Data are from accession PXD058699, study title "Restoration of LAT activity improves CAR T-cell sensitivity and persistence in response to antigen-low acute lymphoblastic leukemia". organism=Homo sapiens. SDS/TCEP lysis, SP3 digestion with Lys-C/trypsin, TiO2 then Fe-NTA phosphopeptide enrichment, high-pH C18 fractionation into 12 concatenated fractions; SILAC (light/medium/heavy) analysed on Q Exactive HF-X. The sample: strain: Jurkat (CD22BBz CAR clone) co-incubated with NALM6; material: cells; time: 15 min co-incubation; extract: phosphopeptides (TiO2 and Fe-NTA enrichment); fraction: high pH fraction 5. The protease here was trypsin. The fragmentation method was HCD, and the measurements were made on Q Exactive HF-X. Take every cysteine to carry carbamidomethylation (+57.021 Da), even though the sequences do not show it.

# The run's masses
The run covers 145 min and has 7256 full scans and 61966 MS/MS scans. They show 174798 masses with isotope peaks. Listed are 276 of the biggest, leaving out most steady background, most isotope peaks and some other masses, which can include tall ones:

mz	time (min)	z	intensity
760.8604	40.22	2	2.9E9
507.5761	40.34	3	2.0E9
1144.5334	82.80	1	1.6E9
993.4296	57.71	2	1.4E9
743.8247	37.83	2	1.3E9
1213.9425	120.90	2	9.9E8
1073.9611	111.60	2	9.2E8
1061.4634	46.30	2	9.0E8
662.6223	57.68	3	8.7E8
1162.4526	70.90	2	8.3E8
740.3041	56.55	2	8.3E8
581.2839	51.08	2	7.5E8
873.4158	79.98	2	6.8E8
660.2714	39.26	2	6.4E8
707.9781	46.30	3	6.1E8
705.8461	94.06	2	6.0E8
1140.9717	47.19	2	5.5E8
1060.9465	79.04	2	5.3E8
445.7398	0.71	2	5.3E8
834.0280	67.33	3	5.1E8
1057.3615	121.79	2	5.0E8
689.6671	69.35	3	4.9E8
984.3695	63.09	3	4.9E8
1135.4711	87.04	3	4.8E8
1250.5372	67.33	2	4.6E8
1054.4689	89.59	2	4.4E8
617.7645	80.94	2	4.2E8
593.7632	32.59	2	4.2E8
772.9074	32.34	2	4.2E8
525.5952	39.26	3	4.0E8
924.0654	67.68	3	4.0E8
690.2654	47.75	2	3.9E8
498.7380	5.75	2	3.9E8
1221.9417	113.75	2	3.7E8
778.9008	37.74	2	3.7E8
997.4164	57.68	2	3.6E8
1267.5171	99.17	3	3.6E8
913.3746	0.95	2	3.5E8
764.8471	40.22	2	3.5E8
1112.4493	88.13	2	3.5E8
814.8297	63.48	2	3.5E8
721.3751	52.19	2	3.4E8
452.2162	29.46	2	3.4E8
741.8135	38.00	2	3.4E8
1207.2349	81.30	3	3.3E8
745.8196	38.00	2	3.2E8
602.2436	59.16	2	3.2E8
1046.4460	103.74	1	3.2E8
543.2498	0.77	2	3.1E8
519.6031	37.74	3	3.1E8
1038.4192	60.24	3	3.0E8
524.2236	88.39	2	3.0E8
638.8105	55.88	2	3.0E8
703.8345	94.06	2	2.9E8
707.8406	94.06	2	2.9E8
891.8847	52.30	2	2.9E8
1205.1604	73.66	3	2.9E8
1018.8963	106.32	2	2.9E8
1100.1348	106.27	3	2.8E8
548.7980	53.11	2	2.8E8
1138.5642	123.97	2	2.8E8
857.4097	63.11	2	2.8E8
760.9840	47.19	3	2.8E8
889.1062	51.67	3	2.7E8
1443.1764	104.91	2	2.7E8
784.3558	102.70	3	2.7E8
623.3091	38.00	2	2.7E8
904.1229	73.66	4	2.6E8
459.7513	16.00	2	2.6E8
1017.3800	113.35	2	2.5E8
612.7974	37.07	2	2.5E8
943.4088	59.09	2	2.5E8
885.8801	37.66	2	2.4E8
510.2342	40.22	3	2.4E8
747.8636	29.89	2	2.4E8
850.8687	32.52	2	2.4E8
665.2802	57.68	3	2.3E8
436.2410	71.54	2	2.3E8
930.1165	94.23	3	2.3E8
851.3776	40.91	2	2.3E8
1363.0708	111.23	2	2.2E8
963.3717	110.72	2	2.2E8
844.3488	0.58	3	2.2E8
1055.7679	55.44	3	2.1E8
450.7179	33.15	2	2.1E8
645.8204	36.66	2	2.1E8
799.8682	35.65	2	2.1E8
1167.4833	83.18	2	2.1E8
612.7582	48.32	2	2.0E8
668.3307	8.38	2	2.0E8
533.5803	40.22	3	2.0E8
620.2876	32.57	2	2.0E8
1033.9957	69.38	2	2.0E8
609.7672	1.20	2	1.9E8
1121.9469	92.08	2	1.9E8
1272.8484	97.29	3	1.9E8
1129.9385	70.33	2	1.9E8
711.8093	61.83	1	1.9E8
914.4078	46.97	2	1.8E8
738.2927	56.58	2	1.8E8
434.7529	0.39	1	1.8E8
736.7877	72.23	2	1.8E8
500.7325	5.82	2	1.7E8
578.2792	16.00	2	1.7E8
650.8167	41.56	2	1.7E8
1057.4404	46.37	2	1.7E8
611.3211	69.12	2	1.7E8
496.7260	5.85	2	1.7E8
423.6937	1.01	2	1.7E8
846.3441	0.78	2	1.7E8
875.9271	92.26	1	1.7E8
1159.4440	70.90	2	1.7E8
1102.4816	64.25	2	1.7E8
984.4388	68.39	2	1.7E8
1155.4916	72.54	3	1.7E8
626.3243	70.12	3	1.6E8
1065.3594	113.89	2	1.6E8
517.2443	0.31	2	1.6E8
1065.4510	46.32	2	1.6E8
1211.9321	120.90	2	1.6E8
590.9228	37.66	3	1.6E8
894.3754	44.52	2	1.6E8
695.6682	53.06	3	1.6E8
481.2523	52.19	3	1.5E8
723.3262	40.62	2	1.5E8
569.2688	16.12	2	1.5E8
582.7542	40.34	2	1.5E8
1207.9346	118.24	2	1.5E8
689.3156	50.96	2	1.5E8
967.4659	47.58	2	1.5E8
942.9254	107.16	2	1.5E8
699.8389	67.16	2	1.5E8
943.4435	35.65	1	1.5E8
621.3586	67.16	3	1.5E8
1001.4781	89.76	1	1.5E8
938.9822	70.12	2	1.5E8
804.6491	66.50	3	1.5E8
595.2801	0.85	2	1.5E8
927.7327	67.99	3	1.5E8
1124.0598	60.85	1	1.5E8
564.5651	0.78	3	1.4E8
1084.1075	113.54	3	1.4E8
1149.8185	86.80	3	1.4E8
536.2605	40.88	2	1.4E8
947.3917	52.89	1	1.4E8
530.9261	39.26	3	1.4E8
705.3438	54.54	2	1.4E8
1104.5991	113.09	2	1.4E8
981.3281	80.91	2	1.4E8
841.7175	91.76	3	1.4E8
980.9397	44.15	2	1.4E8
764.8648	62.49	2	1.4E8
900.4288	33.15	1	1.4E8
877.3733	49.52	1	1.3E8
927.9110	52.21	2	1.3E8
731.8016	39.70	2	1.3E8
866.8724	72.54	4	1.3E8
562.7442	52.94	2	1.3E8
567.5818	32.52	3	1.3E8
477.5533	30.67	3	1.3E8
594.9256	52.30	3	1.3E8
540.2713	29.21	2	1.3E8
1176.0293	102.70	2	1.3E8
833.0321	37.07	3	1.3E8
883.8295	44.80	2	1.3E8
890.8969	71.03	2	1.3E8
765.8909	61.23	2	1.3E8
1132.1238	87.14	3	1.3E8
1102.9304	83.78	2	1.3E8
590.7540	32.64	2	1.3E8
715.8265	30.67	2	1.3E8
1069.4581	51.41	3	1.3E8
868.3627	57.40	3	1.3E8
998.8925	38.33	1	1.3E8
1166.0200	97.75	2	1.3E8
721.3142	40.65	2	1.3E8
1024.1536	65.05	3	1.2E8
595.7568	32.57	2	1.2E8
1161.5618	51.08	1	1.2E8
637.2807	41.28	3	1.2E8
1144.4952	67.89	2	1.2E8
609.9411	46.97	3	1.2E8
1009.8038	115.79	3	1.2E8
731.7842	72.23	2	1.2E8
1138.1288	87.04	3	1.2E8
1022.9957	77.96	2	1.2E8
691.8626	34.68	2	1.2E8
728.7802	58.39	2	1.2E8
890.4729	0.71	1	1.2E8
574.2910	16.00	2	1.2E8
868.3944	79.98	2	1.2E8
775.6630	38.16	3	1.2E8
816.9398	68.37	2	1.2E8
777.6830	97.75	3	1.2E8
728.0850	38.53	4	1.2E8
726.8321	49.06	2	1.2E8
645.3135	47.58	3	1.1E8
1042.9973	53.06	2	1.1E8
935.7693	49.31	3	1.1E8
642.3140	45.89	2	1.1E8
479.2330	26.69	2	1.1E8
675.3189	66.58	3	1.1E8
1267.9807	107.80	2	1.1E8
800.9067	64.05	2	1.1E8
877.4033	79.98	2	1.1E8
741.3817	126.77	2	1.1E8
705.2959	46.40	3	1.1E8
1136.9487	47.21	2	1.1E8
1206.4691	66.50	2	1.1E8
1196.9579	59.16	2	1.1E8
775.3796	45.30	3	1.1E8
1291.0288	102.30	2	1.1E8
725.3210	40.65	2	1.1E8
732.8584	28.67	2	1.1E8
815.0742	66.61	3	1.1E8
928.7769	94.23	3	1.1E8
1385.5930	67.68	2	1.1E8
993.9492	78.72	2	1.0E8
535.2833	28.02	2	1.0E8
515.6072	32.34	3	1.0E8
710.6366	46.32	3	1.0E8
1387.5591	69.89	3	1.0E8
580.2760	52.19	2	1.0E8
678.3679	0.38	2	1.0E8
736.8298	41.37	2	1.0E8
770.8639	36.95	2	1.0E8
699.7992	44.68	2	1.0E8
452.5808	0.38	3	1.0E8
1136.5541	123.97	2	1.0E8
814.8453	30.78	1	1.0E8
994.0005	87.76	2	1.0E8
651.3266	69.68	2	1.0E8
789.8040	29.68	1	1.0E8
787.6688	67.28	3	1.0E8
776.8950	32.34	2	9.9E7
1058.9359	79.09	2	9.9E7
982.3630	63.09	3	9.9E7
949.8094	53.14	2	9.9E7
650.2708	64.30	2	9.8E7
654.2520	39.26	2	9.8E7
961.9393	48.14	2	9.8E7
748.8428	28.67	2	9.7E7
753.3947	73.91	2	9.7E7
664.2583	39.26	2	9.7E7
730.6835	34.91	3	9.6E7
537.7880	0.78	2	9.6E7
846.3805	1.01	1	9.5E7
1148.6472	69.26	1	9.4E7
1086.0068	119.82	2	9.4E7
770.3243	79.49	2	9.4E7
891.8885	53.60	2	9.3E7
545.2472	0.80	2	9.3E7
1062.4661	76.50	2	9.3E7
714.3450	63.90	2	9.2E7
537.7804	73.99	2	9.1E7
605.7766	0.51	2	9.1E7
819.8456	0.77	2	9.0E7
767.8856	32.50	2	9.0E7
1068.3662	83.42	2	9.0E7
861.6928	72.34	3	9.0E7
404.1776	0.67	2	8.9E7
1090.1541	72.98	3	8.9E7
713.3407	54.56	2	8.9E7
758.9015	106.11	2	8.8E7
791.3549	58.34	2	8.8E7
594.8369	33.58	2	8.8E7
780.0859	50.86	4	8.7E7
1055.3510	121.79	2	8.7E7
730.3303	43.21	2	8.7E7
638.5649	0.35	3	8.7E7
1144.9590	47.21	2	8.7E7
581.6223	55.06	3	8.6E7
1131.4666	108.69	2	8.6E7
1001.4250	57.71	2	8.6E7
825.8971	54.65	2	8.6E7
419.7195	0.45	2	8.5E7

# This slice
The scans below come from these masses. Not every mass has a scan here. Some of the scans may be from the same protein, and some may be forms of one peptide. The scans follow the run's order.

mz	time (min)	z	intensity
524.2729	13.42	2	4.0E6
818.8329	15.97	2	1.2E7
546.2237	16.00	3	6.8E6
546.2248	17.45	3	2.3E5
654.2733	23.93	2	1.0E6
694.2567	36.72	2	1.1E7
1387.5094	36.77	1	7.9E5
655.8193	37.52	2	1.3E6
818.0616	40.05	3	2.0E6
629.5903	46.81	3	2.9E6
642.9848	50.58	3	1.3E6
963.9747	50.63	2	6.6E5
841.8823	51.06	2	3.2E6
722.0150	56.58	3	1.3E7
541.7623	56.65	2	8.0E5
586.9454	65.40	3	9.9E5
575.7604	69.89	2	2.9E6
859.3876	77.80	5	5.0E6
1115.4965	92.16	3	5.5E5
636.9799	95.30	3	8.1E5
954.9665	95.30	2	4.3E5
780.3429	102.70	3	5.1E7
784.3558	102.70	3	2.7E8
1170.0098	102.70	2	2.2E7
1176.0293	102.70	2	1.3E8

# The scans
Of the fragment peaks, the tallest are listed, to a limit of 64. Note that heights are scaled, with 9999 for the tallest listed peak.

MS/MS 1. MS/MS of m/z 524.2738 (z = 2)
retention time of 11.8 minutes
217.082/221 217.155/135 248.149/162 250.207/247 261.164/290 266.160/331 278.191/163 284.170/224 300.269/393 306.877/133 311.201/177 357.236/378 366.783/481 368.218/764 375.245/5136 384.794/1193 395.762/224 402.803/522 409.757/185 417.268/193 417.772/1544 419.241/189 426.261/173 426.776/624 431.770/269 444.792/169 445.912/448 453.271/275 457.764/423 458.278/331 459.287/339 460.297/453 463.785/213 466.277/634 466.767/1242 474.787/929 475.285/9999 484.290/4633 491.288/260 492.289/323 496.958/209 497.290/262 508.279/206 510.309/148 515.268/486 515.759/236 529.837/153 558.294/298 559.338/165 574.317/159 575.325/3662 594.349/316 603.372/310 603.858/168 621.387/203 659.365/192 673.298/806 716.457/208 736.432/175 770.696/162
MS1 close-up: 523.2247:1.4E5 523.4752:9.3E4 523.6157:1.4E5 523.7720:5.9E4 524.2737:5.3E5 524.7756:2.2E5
Shortlist:
1. DTLR[+6.0201]T[+79.9663]PPR[+6.0201] (0.99)
Peak assignments: 278.191 y2; 375.245 y3; 466.767 y7^2; 217.082 b2; 492.289 b4; 673.298 b5; 261.164 y2-NH3; 357.236 y3-H2O; 458.278 y4-H3PO4; 417.772 y7-H3PO4^2; 575.325 b5-H3PO4; 475.285 precursor-H3PO4^2; 515.268 precursor-H2O^2; 515.759 precursor-NH3^2

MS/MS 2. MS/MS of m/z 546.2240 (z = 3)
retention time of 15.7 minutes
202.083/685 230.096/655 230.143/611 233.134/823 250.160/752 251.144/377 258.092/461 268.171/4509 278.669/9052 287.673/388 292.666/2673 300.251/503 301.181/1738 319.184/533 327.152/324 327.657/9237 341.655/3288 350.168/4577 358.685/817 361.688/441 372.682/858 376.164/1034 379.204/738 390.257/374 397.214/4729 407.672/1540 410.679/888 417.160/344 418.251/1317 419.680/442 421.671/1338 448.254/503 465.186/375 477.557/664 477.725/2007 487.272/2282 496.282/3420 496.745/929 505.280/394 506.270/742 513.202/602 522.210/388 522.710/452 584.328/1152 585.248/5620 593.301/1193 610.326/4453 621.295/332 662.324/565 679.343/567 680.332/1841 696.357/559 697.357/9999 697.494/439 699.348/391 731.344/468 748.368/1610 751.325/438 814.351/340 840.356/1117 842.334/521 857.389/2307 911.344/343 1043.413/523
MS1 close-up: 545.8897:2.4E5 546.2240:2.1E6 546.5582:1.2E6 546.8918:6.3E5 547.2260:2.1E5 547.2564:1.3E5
Shortlist:
1. SR[+6.0201]S[+79.9663]VS[+79.9663]PCSNVESR[+6.0201] (0.95)
Peak assignments: 268.171 y2; 397.214 y3; 496.282 y4; 610.326 y5; 697.357 y6; 857.389 y7; 477.725 y8^2; 250.160 b2; 417.160 b3; 251.144 y2-NH3; 379.204 y3-H2O; 593.301 y5-NH3; 679.343 y6-H2O; 680.332 y6-NH3; 840.356 y7-NH3; 233.134 b2-NH3; 319.184 b3-H3PO4; 418.251 b4-H3PO4; 585.248 b5-H3PO4; 341.655 b6-H3PO4^2; 842.334 b7-H3PO4; 421.671 b7-H3PO4^2; 465.186 b8-H3PO4^2; 1043.413 b9-H3PO4; 522.210 b9-H3PO4^2; 202.083 int(SN); 230.096 int(PC-CO); 258.092 int(PC); 522.710 b9-H3PO4^2+i

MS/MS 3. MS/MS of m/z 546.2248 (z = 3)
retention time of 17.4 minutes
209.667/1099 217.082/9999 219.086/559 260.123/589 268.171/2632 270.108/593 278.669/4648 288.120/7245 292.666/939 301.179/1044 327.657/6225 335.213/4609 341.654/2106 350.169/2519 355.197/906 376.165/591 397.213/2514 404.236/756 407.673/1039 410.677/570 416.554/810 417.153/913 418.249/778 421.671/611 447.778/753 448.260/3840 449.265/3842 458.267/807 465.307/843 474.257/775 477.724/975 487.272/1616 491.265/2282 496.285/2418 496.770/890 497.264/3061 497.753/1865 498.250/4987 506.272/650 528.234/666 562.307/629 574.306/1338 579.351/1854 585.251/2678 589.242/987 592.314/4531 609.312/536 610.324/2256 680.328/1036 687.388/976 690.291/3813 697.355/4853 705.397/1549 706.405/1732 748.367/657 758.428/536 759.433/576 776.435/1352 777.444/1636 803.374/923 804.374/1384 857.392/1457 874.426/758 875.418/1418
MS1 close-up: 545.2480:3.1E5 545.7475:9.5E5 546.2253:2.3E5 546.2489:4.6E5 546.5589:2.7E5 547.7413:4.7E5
Same precursor as scan 2, but 2 min later. A modification may sit on another residue here, which would move the fragments between the two sites. Recurring here: scan 2's b3, y2, y3, y4, y5, y6, y7 and y8^2.
Shortlist:
1. S[+79.9663]R[+6.0201]SVS[+79.9663]PCSNVESR[+6.0201] (0.50)
2. SR[+6.0201]S[+79.9663]VS[+79.9663]PCSNVESR[+6.0201] (0.45)
Localization is not certain.
Peak assignments (top candidate): 268.171 y2; 397.213 y3; 496.285 y4; 610.324 y5; 697.355 y6; 857.392 y7; 477.724 y8^2; 417.153 b3; 592.314 y5-H2O; 680.328 y6-NH3; 418.249 b4-H3PO4; 585.251 b5-H3PO4; 341.654 b6-H3PO4^2; 421.671 b7-H3PO4^2

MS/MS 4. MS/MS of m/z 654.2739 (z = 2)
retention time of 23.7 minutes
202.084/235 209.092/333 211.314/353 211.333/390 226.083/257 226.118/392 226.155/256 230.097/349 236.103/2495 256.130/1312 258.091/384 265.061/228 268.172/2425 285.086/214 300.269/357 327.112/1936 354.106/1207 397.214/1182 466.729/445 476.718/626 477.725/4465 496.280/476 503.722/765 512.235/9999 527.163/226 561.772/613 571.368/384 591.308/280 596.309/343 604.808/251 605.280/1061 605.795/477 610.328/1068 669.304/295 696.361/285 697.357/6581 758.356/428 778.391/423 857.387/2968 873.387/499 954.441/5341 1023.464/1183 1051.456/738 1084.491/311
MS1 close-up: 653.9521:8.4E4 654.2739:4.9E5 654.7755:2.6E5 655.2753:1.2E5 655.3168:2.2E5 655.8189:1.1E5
Compared with scan 2, this peptide measures about 329.12 Da lighter. Recurring here: that scan's y2, y3, y4, y5, y6, y7 and y8^2.
Shortlist:
1. SVS[+79.9663]PCSNVESR[+6.0201] (0.99)
Peak assignments: 268.172 y2; 397.214 y3; 496.280 y4; 610.328 y5; 697.357 y6; 857.387 y7; 954.441 y8; 477.725 y8^2; 354.106 b3; 1023.464 y9-H3PO4; 512.235 y9-H3PO4^2; 561.772 y10-H3PO4^2; 256.130 b3-H3PO4; 605.280 precursor-H3PO4^2; 202.084 int(SN); 230.097 int(PC-CO); 258.091 int(PC); 265.061 int(S[+79.9663]P)

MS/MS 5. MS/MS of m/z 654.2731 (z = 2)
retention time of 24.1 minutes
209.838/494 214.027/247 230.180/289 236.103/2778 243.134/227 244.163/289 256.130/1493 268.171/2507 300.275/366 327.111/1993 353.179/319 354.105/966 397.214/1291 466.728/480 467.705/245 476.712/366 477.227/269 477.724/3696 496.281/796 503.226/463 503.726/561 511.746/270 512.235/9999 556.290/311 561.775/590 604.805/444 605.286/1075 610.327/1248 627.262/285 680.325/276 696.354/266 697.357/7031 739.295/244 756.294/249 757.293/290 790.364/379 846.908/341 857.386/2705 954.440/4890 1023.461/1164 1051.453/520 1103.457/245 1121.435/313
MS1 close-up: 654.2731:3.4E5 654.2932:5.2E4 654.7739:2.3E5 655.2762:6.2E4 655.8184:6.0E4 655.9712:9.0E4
The same precursor as scan 4 and at about the same time. The peaks in common include scan 4's y2, y3, y4, y5, y6, y7, y8 and y8^2.
Shortlist:
1. SVS[+79.9663]PCSNVESR[+6.0201] (0.99)
Peak assignments: 268.171 y2; 397.214 y3; 496.281 y4; 610.327 y5; 697.357 y6; 857.386 y7; 954.440 y8; 477.724 y8^2; 1121.435 y9; 354.105 b3; 680.325 y6-NH3; 1023.461 y9-H3PO4; 512.235 y9-H3PO4^2; 256.130 b3-H3PO4; 353.179 b4-H3PO4; 605.286 precursor-H3PO4^2

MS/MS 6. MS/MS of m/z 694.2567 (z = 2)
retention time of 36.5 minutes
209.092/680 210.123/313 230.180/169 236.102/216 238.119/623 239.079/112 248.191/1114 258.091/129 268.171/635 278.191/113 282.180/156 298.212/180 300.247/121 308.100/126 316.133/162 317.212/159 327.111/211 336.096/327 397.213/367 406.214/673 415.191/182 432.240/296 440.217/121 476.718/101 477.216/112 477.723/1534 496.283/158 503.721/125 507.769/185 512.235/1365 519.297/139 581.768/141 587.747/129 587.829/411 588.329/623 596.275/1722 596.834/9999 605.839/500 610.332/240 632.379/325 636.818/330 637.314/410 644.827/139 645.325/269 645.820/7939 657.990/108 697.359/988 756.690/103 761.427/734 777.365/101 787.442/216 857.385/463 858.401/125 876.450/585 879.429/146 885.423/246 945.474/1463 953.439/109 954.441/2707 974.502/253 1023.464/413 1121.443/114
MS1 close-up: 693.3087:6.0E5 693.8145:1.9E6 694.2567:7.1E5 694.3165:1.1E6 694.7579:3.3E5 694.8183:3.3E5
Against scan 4, the neutral mass is about 79.97 Da heavier. Shared peaks include scan 4's y2, y3, y4, y5, y6, y7, y8 and y8^2.
Shortlist:
1. S[+79.9663]VS[+79.9663]PCSNVESR[+6.0201] (0.99)
Peak assignments: 268.171 y2; 397.213 y3; 496.283 y4; 610.332 y5; 697.359 y6; 857.385 y7; 954.441 y8; 477.723 y8^2; 1121.443 y9; 1023.464 y9-H3PO4; 512.235 y9-H3PO4^2; 336.096 b3-H3PO4; 239.079 a2

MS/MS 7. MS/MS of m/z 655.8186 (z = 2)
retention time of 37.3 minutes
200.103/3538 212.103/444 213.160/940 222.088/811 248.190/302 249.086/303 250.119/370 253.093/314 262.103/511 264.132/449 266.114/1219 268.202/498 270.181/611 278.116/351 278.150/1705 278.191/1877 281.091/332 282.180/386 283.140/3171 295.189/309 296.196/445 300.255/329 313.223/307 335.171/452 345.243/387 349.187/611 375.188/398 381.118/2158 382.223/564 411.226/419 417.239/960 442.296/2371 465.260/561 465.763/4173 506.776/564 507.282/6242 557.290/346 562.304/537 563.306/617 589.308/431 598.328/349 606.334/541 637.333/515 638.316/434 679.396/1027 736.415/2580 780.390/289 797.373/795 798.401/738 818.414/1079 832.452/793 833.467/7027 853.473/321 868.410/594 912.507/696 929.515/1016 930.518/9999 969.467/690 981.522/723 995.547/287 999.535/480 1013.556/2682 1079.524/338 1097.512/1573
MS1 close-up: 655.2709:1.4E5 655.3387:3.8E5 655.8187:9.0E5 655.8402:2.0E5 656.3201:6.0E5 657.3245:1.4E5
Shortlist:
1. AQT[+79.9663]PPGPSLSGSK[+4.0251] (0.99)
Peak assignments: 295.189 y3; 382.223 y4; 679.396 y7; 736.415 y8; 833.467 y9; 417.239 y9^2; 930.518 y10; 465.763 y10^2; 200.103 b2; 381.118 b3; 912.507 y10-H2O; 1013.556 y11-H3PO4; 507.282 y11-H3PO4^2; 283.140 b3-H3PO4; 349.187 int(PPGP)

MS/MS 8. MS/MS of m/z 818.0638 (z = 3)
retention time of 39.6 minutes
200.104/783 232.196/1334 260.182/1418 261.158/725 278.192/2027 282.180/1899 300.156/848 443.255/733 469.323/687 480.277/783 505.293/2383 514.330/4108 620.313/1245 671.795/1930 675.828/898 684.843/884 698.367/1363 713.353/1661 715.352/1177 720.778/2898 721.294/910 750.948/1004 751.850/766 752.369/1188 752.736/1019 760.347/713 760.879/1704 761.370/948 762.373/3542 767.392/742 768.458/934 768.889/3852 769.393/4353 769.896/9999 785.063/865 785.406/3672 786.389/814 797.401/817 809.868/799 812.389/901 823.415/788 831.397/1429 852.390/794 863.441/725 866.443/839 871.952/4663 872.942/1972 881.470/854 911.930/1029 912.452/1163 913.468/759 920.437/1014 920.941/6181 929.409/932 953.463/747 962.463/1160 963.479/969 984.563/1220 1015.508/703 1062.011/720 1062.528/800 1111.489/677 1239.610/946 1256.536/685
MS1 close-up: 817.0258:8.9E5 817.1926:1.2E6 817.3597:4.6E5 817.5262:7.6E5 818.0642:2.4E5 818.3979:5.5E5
Shortlist:
1. VK[+4.0251]AQT[+79.9663]PPGPSLSGSK[+4.0251]S[+79.9663]PCPQEK[+4.0251] (0.75)
2. VK[+4.0251]AQT[+79.9663]PPGPSLS[+79.9663]GSK[+4.0251]SPCPQEK[+4.0251] (0.05)
3. VK[+4.0251]AQT[+79.9663]PPGPSLSGS[+79.9663]K[+4.0251]SPCPQEK[+4.0251] (0.05)
Localization is not certain.
Peak assignments (top candidate): 505.293 y4; 762.373 y6; 920.941 y17^2; 232.196 b2; 863.441 b8; 831.397 y7-H3PO4; 871.952 y17-H3PO4^2; 911.930 y17-H2O^2; 962.463 y18-H3PO4^2; 1062.011 y20-H3PO4^2; 514.330 b5-H3PO4; 785.406 precursor-H3PO4^3; 812.389 precursor-NH3^3

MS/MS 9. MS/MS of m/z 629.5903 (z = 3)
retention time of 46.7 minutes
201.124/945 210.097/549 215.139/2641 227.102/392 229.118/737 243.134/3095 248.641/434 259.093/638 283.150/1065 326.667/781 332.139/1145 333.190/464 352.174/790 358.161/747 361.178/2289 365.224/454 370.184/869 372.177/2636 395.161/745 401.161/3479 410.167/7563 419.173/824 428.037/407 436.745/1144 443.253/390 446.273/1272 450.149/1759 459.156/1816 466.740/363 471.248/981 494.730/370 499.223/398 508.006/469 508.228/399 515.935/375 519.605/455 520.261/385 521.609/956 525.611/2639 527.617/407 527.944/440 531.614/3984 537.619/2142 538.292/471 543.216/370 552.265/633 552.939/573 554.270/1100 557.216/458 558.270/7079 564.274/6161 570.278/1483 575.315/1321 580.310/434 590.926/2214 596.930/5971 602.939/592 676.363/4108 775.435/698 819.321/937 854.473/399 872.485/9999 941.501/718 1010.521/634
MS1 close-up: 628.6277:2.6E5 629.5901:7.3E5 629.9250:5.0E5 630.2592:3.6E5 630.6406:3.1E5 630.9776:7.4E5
Shortlist:
1. GGRS[+79.9663]RS[+79.9663]SS[+79.9663]PVTELASR (0.55)
2. GGRS[+79.9663]RSS[+79.9663]S[+79.9663]PVTELASR (0.20)
3. GGRSRS[+79.9663]S[+79.9663]S[+79.9663]PVTELASR (0.10)
4. GGRS[+79.9663]RS[+79.9663]S[+79.9663]SPVTELASR (0.05)
Localization is not certain.
Peak assignments (top candidate): 333.190 y3; 446.273 y4; 575.315 y5; 676.363 y6; 775.435 y7; 872.485 y8; 436.745 y8^2; 854.473 y8-H2O; 941.501 y9-H3PO4; 248.641 b5-H3PO4^2; 332.139 b6-H3PO4^2; 459.156 b8-H3PO4^2; 557.216 b10-H3PO4^2; 596.930 precursor-H3PO4^3; 443.253 int(VTEL)

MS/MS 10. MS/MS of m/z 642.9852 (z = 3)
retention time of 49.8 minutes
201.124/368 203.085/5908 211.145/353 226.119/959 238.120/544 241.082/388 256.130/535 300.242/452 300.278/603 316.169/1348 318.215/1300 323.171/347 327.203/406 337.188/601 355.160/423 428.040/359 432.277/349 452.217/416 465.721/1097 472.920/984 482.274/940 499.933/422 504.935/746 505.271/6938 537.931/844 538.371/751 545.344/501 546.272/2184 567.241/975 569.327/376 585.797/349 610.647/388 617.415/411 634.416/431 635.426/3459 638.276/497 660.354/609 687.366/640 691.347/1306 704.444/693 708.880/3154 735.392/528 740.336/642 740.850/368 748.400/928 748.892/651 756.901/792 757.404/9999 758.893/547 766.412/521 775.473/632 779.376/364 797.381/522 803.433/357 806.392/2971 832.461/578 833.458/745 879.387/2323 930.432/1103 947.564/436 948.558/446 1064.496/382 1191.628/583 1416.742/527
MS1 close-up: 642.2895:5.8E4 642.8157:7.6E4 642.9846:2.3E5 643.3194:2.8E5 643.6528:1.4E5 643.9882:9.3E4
Shortlist:
1. MALPPQEDATAS[+79.9663]PPR[+6.0201]QK[+4.0251] (0.98)
Peak assignments: 538.371 y4; 635.426 y5; 318.215 y5^2; 806.392 y14^2; 537.931 y14^3; 203.085 b2; 316.169 b3; 704.444 y6-H3PO4; 947.564 y9-H3PO4; 1191.628 y11-H3PO4; 660.354 y12-H3PO4^2; 1416.742 y13-H3PO4; 708.880 y13-H3PO4^2; 757.404 y14-H3PO4^2; 797.381 y14-H2O^2; 211.145 int(LP); 226.119 int(PQ); 323.171 int(PPQ); 355.160 int(PQE); 452.217 int(PPQE); 567.241 int(PPQED); 638.276 int(PPQEDA)

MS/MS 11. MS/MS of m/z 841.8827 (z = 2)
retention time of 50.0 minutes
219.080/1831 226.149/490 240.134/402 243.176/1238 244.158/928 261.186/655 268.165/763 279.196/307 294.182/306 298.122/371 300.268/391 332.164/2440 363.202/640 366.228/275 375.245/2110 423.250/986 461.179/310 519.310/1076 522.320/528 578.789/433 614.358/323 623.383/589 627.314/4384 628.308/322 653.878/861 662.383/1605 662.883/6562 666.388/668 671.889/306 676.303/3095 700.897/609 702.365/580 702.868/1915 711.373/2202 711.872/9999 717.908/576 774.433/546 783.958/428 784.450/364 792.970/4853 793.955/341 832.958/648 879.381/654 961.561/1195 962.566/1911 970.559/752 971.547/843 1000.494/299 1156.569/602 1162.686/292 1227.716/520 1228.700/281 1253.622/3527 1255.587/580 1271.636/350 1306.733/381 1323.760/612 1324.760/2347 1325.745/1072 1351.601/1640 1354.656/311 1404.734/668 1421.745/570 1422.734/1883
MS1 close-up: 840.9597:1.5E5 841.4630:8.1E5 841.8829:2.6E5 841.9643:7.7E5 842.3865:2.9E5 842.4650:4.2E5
Shortlist:
1. M[+15.9949]ALPPQEDATAS[+79.9663]PPR[+6.0201] (0.55)
2. M[+15.9949]ALPPQEDAT[+79.9663]ASPPR[+6.0201] (0.05)
Localization is not certain.
Peak assignments (top candidate): 375.245 y3; 1351.601 y12; 676.303 y12^2; 219.080 b2; 332.164 b3; 1156.569 y11-H3PO4; 578.789 y11-H3PO4^2; 1253.622 y12-H3PO4; 627.314 y12-H3PO4^2; 268.165 b3-CH4SO

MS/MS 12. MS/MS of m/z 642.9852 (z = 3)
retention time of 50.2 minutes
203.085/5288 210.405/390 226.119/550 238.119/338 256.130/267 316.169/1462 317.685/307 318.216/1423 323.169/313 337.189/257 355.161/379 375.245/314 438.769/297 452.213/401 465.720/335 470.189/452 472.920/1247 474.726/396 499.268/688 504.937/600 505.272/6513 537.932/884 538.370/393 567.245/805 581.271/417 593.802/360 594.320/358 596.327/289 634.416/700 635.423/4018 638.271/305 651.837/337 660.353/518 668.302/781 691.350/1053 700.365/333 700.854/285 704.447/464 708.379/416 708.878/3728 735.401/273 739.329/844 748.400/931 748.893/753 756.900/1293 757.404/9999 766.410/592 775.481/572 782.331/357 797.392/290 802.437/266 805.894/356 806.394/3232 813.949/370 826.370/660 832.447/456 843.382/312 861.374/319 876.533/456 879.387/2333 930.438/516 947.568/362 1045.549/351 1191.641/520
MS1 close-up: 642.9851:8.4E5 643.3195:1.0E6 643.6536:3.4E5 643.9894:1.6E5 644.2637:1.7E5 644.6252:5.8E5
The same precursor as scan 10 and at about the same time. The peaks in common include that scan's b2, b3, y4, y5, y5^2, y14^2 and y14^3.
Shortlist:
1. MALPPQEDATAS[+79.9663]PPR[+6.0201]QK[+4.0251] (0.98)
Peak assignments: 538.370 y4; 635.423 y5; 318.216 y5^2; 1045.549 y9; 806.394 y14^2; 537.932 y14^3; 203.085 b2; 316.169 b3; 704.447 y6-H3PO4; 775.481 y7-H3PO4; 876.533 y8-H3PO4; 438.769 y8-H3PO4^2; 947.568 y9-H3PO4; 1191.641 y11-H3PO4; 596.327 y11-H3PO4^2; 660.353 y12-H3PO4^2; 708.878 y13-H3PO4^2; 757.404 y14-H3PO4^2; 797.392 y14-H2O^2; 813.949 y15-H3PO4^2; 226.119 int(PQ); 323.169 int(PPQ); 355.161 int(PQE); 452.213 int(PPQE); 470.189 int(PQED); 567.245 int(PPQED)

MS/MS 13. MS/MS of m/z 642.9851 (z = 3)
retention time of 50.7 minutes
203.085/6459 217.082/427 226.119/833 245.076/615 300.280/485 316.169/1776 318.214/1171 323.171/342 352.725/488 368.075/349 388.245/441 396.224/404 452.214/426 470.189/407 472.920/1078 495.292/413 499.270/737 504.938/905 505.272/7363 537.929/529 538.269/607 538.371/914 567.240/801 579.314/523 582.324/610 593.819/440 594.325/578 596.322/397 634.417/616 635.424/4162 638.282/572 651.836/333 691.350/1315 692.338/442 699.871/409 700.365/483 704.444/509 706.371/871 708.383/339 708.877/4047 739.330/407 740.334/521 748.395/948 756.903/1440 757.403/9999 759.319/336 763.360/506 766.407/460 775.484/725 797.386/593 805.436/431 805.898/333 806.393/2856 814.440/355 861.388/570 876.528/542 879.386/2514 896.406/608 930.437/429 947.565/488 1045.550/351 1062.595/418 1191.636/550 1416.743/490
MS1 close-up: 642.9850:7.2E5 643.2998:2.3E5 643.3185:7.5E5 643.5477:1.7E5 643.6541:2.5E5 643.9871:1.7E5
Same precursor as scan 10. Shared peaks include scan 10's b2, b3, y4, y5, y5^2, y14^2 and y14^3.
Shortlist:
1. MALPPQEDATAS[+79.9663]PPR[+6.0201]QK[+4.0251] (0.99)
Peak assignments: 538.371 y4; 635.424 y5; 318.214 y5^2; 1045.550 y9; 806.393 y14^2; 537.929 y14^3; 203.085 b2; 316.169 b3; 704.444 y6-H3PO4; 352.725 y6-H3PO4^2; 775.484 y7-H3PO4; 388.245 y7-H3PO4^2; 876.528 y8-H3PO4; 947.565 y9-H3PO4; 1062.595 y10-H3PO4; 1191.636 y11-H3PO4; 596.322 y11-H3PO4^2; 1416.743 y13-H3PO4; 708.877 y13-H3PO4^2; 757.403 y14-H3PO4^2; 797.386 y14-H2O^2; 217.082 int(ED-CO); 226.119 int(PQ); 245.076 int(ED); 323.171 int(PPQ); 452.214 int(PPQE); 470.189 int(PQED); 567.240 int(PPQED); 638.282 int(PPQEDA); 538.269 y14^3+i

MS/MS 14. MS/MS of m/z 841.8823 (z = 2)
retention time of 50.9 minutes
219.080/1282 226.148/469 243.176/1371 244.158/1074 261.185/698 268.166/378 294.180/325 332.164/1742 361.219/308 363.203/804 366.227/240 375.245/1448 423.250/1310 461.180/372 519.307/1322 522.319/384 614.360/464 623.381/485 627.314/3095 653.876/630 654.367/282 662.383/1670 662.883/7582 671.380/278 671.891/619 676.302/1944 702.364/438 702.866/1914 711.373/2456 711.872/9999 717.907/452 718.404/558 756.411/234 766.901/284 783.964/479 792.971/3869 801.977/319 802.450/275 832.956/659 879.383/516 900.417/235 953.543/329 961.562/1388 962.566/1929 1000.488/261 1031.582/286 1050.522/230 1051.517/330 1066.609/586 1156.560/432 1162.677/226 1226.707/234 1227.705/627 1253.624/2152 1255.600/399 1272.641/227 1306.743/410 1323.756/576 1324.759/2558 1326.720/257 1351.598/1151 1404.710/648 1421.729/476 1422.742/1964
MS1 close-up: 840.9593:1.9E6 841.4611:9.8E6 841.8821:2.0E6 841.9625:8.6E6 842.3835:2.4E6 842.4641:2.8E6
Shortlist:
1. M[+15.9949]ALPPQEDATAS[+79.9663]PPR[+6.0201] (0.50)
Peak assignments: 375.245 y3; 1351.598 y12; 676.302 y12^2; 219.080 b2; 332.164 b3; 1156.560 y11-H3PO4; 1253.624 y12-H3PO4; 627.314 y12-H3PO4^2; 268.166 b3-CH4SO

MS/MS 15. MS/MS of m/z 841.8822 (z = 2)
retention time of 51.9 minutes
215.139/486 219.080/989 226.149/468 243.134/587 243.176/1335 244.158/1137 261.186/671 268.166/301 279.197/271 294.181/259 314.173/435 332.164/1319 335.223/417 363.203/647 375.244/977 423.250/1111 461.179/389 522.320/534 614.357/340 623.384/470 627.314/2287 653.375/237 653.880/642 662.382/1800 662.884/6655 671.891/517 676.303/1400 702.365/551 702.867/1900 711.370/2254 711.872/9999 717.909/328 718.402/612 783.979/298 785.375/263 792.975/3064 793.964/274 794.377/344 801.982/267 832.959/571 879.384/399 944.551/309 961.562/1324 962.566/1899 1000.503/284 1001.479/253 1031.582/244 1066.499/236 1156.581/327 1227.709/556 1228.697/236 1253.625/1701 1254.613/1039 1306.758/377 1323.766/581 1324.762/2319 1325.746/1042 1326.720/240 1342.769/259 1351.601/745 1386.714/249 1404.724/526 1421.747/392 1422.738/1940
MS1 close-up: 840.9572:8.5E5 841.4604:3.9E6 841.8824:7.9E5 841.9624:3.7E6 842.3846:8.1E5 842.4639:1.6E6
Shortlist:
1. M[+15.9949]ALPPQEDATAS[+79.9663]PPR[+6.0201] (0.65)
2. M[+15.9949]ALPPQEDAT[+79.9663]ASPPR[+6.0201] (0.05)
Localization is not certain.
Peak assignments (top candidate): 375.244 y3; 1351.601 y12; 676.303 y12^2; 219.080 b2; 332.164 b3; 1253.625 y12-H3PO4; 627.314 y12-H3PO4^2; 268.166 b3-CH4SO

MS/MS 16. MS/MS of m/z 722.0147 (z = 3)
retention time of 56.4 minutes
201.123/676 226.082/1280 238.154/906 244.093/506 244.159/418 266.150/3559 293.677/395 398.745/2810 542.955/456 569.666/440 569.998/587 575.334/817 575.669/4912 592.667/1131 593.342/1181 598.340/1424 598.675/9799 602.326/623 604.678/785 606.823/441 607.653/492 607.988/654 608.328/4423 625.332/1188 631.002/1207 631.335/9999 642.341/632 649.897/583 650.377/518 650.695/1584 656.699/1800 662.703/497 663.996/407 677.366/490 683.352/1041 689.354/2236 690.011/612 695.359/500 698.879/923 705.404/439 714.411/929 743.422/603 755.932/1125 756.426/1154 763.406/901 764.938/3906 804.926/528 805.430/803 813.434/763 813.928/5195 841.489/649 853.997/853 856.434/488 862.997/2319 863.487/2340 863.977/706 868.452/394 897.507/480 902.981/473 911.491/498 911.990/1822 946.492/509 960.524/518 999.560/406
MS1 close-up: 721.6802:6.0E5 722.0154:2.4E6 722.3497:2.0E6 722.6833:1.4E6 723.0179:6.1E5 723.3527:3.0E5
Shortlist:
1. SSS[+79.9663]PVTELASR[+6.0201]S[+79.9663]PIR[+6.0201]QDR[+6.0201] (0.75)
2. SSS[+79.9663]PVTELAS[+79.9663]R[+6.0201]SPIR[+6.0201]QDR[+6.0201] (0.10)
3. S[+79.9663]SSPVTELASR[+6.0201]S[+79.9663]PIR[+6.0201]QDR[+6.0201] (0.05)
Localization is not certain.
Peak assignments (top candidate): 293.677 y4^2; 398.745 y6^2; 606.823 y9^2; 642.341 y10^2; 698.879 y11^2; 763.406 y12^2; 813.928 y13^2; 911.990 y15^2; 608.328 y15^3; 663.996 y16^3; 649.897 y11-H3PO4^2; 714.411 y12-H3PO4^2; 764.938 y13-H3PO4^2; 804.926 y13-H2O^2; 862.997 y15-H3PO4^2; 902.981 y15-H2O^2; 946.492 y16-H3PO4^2; 244.093 b3-H3PO4; 689.354 precursor-H3PO4^3; 805.430 y13-H2O^2+i

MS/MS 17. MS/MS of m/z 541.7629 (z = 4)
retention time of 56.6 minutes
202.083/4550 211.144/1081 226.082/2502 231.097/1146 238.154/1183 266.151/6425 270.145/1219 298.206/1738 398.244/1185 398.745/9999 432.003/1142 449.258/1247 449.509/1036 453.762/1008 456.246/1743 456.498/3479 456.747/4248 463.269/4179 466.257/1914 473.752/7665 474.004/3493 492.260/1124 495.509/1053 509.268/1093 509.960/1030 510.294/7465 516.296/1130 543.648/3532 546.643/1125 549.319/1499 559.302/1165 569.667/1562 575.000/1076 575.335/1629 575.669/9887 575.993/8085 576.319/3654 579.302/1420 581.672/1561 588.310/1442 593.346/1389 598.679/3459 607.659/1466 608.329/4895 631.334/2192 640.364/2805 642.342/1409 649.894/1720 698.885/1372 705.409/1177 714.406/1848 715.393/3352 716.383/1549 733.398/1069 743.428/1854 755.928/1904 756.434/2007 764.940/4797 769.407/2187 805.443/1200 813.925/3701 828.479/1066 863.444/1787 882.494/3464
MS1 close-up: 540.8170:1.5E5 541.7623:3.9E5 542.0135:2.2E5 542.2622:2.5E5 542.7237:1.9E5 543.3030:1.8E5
Shortlist:
1. SSS[+79.9663]PVTELASR[+6.0201]S[+79.9663]PIR[+6.0201]QDR[+6.0201] (0.40)
2. SS[+79.9663]SPVTELASR[+6.0201]S[+79.9663]PIR[+6.0201]QDR[+6.0201] (0.15)
3. SSS[+79.9663]PVTELAS[+79.9663]R[+6.0201]SPIR[+6.0201]QDR[+6.0201] (0.15)
4. S[+79.9663]SSPVTELASR[+6.0201]S[+79.9663]PIR[+6.0201]QDR[+6.0201] (0.10)
Localization is not certain.
Peak assignments (top candidate): 398.745 y6^2; 642.342 y10^2; 698.885 y11^2; 466.257 y11^3; 509.268 y12^3; 813.925 y13^2; 863.444 y14^2; 608.329 y15^3; 456.498 y15^4; 593.346 y10-H3PO4^2; 649.894 y11-H3PO4^2; 714.406 y12-H3PO4^2; 764.940 y13-H3PO4^2; 456.747 y15^4+i

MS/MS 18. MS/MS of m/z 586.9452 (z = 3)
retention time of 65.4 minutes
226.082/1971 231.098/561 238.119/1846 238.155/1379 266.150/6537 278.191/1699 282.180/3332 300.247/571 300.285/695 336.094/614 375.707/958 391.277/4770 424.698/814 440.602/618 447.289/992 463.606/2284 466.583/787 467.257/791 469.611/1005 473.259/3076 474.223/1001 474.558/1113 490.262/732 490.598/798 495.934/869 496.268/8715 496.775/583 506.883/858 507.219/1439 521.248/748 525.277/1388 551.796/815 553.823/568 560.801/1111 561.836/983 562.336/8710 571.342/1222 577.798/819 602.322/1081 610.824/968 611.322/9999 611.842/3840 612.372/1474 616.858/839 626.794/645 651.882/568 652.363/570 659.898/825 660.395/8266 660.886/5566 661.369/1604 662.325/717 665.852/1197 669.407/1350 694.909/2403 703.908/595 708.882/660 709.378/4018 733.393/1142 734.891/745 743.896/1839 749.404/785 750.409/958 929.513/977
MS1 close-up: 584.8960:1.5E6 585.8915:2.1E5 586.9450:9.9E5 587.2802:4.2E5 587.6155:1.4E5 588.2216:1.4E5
Shortlist:
1. SSS[+79.9663]PVTELASR[+6.0201]S[+79.9663]PIR[+6.0201] (0.70)
2. SSS[+79.9663]PVTELAS[+79.9663]R[+6.0201]SPIR[+6.0201] (0.10)
Localization is not certain.
Peak assignments (top candidate): 391.277 y3; 560.801 y9^2; 611.322 y10^2; 709.378 y12^2; 473.259 y12^3; 447.289 y8-H3PO4^2; 551.796 y9-H2O^2; 562.336 y10-H3PO4^2; 602.322 y10-H2O^2; 660.395 y12-H3PO4^2; 743.896 y13-H3PO4^2

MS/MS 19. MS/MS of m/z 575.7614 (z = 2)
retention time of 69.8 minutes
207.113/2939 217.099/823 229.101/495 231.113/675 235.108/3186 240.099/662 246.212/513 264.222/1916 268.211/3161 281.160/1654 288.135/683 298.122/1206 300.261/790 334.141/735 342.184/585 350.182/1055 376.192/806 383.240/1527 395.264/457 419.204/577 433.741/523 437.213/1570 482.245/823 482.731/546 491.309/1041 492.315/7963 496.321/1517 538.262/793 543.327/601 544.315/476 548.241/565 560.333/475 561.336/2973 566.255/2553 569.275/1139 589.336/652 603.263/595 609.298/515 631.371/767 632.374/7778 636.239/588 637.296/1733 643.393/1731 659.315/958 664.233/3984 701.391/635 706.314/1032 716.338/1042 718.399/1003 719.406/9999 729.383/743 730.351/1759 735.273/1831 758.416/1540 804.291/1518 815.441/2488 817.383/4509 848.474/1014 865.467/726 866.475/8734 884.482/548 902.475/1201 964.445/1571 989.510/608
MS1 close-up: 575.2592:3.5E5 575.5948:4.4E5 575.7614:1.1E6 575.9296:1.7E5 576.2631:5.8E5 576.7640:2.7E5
Shortlist:
1. GEFSAS[+79.9663]PMLK[+4.0251] (0.99)
Peak assignments: 264.222 y2; 395.264 y3; 492.315 y4; 659.315 y5; 730.351 y6; 817.383 y7; 964.445 y8; 482.731 y8^2; 334.141 b3; 246.212 y2-H2O; 561.336 y5-H3PO4; 632.374 y6-H3PO4; 719.406 y7-H3PO4; 866.475 y8-H3PO4; 433.741 y8-H3PO4^2; 207.113 int(FS-CO); 217.099 int(FS-H2O); 229.101 int(PM); 235.108 int(FS); 342.184 int(PML)

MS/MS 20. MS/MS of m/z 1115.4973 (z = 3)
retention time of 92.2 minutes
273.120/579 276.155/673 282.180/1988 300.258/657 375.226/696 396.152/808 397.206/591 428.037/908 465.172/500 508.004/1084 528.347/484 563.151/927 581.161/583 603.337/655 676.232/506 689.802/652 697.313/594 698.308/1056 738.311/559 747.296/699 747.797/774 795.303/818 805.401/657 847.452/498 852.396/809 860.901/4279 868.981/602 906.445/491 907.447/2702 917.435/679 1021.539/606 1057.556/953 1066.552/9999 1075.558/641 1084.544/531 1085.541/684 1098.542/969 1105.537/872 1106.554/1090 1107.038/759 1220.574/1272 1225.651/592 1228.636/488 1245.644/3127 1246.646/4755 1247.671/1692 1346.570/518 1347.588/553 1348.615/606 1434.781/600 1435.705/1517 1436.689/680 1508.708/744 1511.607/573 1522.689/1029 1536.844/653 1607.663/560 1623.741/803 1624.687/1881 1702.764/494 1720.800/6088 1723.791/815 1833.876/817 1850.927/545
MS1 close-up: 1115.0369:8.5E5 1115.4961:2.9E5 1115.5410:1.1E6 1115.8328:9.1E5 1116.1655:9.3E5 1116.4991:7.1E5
Shortlist:
1. SGAGSS[+79.9663]PETKEQNSALPTSSQDEELMEVVEK (0.60)
2. SGAGS[+79.9663]SPETKEQNSALPTSSQDEELMEVVEK (0.15)
3. SGAGSSPETKEQNS[+79.9663]ALPTSSQDEELMEVVEK (0.05)
Localization is not certain.
Peak assignments (top candidate): 276.155 y2; 375.226 y3; 603.337 y5; 847.452 y7; 1105.537 y9; 1220.574 y10; 1348.615 y11; 1522.689 y13; 1623.741 y14; 1720.800 y15; 860.901 y15^2; 1833.876 y16; 917.435 y16^2; 273.120 b4; 1511.607 b15; 1624.687 b16; 1702.764 y15-H2O; 852.396 y15-NH3^2; 747.296 b15-H2O^2; 747.797 b15-NH3^2; 1607.663 b16-NH3; 282.180 int(ALP)

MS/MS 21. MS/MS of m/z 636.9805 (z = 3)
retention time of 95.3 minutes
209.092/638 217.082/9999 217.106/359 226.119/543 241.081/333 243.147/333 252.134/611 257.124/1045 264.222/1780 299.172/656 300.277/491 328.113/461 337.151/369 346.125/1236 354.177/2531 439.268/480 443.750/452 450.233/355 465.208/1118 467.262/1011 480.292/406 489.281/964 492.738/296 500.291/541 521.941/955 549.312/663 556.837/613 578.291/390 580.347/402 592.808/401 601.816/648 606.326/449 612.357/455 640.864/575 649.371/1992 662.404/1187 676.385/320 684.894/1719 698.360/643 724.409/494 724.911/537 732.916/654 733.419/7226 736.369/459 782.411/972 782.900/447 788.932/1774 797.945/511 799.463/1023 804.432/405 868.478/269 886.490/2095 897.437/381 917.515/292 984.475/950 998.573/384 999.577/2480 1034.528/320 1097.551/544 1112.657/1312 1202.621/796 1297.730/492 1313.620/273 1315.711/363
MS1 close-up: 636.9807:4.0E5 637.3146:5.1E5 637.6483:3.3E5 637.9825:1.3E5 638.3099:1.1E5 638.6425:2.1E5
Shortlist:
1. SEEPAGQILSHLS[+79.9663]SELK[+4.0251] (0.90)
2. SEEPAGQILSHLSS[+79.9663]ELK[+4.0251] (0.10)
Localization is not certain.
Peak assignments (top candidate): 264.222 y2; 480.292 y4; 897.437 y7; 984.475 y8; 492.738 y8^2; 1097.551 y9; 698.360 y12^2; 782.411 y14^2; 521.941 y14^3; 217.082 b2; 346.125 b3; 549.312 y5-H3PO4; 662.404 y6-H3PO4; 799.463 y7-H3PO4; 886.490 y8-H3PO4; 443.750 y8-H3PO4^2; 999.577 y9-H3PO4; 500.291 y9-H3PO4^2; 1112.657 y10-H3PO4; 556.837 y10-H3PO4^2; 1297.730 y12-H3PO4; 649.371 y12-H3PO4^2; 684.894 y13-H3PO4^2; 733.419 y14-H3PO4^2; 797.945 y15-H3PO4^2; 328.113 b3-H2O; 226.119 int(PAG); 257.124 int(AGQ); 299.172 int(GQI); 354.177 int(PAGQ); 467.262 int(PAGQI); 580.347 int(PAGQIL)

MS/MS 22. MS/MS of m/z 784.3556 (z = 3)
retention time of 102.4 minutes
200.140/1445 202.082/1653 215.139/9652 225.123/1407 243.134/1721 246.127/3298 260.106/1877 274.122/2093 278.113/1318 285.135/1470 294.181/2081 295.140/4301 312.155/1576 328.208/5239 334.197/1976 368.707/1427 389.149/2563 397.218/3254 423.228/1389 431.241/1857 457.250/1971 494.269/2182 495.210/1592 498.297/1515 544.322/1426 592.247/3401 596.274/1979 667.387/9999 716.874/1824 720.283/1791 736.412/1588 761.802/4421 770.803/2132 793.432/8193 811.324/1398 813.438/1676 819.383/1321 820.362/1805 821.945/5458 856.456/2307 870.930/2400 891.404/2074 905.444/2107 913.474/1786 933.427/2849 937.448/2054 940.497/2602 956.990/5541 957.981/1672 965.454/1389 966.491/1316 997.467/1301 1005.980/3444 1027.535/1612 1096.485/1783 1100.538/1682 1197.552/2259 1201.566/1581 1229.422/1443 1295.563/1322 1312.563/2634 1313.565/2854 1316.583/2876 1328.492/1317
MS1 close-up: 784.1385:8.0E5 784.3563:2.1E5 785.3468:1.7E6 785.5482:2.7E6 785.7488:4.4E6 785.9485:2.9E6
Shortlist:
1. ELSNS[+79.9663]PLR[+6.0201]ENSFGS[+79.9663]PLEFR[+6.0201] (0.98)
Peak assignments: 328.208 y2; 457.250 y3; 667.387 y5; 334.197 y5^2; 891.404 y7; 870.930 y14^2; 243.134 b2; 736.412 y6-H3PO4; 368.707 y6-H3PO4^2; 793.432 y7-H3PO4; 397.218 y7-H3PO4^2; 940.497 y8-H3PO4; 1027.535 y9-H3PO4; 716.874 y12-H3PO4^2; 821.945 y14-H3PO4^2; 905.444 y15-H3PO4^2; 1005.980 y17-H3PO4^2; 225.123 b2-H2O; 312.155 b3-H2O; 965.454 b8-H2O; 1295.563 b11-H2O; 215.139 a2; 202.082 int(SN)

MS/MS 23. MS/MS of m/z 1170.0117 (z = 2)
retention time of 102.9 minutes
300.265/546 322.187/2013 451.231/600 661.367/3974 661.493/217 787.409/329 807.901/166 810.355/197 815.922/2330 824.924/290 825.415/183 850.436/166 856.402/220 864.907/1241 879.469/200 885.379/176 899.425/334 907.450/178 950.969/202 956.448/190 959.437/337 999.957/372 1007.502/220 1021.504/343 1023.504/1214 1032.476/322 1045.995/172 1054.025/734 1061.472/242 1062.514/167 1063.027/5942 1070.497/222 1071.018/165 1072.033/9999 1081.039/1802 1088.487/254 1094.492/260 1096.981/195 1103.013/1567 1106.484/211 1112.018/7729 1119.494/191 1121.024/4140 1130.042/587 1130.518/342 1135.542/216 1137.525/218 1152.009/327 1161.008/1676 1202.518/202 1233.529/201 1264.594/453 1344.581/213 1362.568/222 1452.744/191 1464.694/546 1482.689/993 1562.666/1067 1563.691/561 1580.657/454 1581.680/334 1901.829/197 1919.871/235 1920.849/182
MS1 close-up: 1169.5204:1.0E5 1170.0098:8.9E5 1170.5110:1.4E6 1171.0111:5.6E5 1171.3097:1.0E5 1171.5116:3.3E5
Shortlist:
1. ELSNS[+79.9663]PLRENSFGS[+79.9663]PLEFR (0.98)
Peak assignments: 322.187 y2; 451.231 y3; 661.367 y5; 885.379 y7; 1119.494 y9; 1233.529 y10; 1362.568 y11; 864.907 y14^2; 1106.484 b9; 810.355 y6-H2O; 787.409 y7-H3PO4; 1021.504 y9-H3PO4; 1135.542 y10-H3PO4; 1264.594 y11-H3PO4; 1344.581 y11-H2O; 815.922 y14-H3PO4^2; 856.402 y14-NH3^2; 899.425 y15-H3PO4^2; 956.448 y16-H3PO4^2; 999.957 y17-H3PO4^2; 1096.981 y18-NH3^2; 879.469 b8-H3PO4; 959.437 b8-H2O; 1088.487 b9-H2O; 1202.518 b10-H2O; 1580.657 b14-H3PO4; 1919.871 b17-H3PO4; 1121.024 precursor-H3PO4^2; 1161.008 precursor-H2O^2

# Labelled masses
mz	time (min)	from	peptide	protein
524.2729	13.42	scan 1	DTLR[+6.0201]T[+79.9663]PPR[+6.0201]	SRRM2
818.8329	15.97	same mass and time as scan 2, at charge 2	SR[+6.0201]S[+79.9663]VS[+79.9663]PCSNVESR[+6.0201]	SRRM2
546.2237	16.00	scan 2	SR[+6.0201]S[+79.9663]VS[+79.9663]PCSNVESR[+6.0201]	SRRM2
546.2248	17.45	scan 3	S[+79.9663]R[+6.0201]SVS[+79.9663]PCSNVESR[+6.0201] (site uncertain)	SRRM2
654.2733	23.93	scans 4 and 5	SVS[+79.9663]PCSNVESR[+6.0201]	SRRM2
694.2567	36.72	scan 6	S[+79.9663]VS[+79.9663]PCSNVESR[+6.0201]	SRRM2
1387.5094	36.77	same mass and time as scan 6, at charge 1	S[+79.9663]VS[+79.9663]PCSNVESR[+6.0201]	SRRM2
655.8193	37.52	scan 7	AQT[+79.9663]PPGPSLSGSK[+4.0251]	SRRM2
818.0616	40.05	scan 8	VK[+4.0251]AQT[+79.9663]PPGPSLSGSK[+4.0251]S[+79.9663]PCPQEK[+4.0251] (site uncertain)	SRRM2
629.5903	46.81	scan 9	GGRS[+79.9663]RS[+79.9663]SS[+79.9663]PVTELASR (site uncertain)	SRRM2
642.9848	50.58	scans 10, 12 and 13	MALPPQEDATAS[+79.9663]PPR[+6.0201]QK[+4.0251]	SRRM2
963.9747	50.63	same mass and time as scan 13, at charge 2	MALPPQEDATAS[+79.9663]PPR[+6.0201]QK[+4.0251]	SRRM2
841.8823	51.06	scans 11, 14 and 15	M[+15.9949]ALPPQEDATAS[+79.9663]PPR[+6.0201] (uncertain)	SRRM2, if the peptide is right
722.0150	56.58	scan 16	SSS[+79.9663]PVTELASR[+6.0201]S[+79.9663]PIR[+6.0201]QDR[+6.0201] (site uncertain)	SRRM2
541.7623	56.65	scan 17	SSS[+79.9663]PVTELASR[+6.0201]S[+79.9663]PIR[+6.0201]QDR[+6.0201] (only a guess)	SRRM2, if the peptide is right
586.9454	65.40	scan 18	SSS[+79.9663]PVTELASR[+6.0201]S[+79.9663]PIR[+6.0201] (uncertain)	SRRM2, if the peptide is right
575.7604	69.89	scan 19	GEFSAS[+79.9663]PMLK[+4.0251]	SRRM2
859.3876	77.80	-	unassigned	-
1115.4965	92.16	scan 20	SGAGSS[+79.9663]PETKEQNSALPTSSQDEELMEVVEK (uncertain)	SRRM2, if the peptide is right
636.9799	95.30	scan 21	SEEPAGQILSHLS[+79.9663]SELK[+4.0251] (site uncertain)	SRRM2
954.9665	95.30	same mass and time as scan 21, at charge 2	SEEPAGQILSHLS[+79.9663]SELK[+4.0251] (site uncertain)	SRRM2
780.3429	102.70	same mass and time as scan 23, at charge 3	ELSNS[+79.9663]PLRENSFGS[+79.9663]PLEFR	SRRM2
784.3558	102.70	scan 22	ELSNS[+79.9663]PLR[+6.0201]ENSFGS[+79.9663]PLEFR[+6.0201]	SRRM2
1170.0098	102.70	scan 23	ELSNS[+79.9663]PLRENSFGS[+79.9663]PLEFR	SRRM2
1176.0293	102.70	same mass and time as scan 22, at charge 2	ELSNS[+79.9663]PLR[+6.0201]ENSFGS[+79.9663]PLEFR[+6.0201]	SRRM2

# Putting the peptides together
- Scans 1, 2, 3, 4, 5, 6, 7, 8, 9, 10, 12, 13, 16, 19, 21, 22 and 23: 11 peptides of Serine/arginine repetitive matrix protein 2 (SRRM2, Q9UQ35). These scans cover residues 950-962, 999-1020, 1096-1128, 1168-1184, 1204-1211, 1245-1261 and 1316-1334 of its 2752 residues. Scans 11, 14, 15, 17, 18 and 20 may belong here too.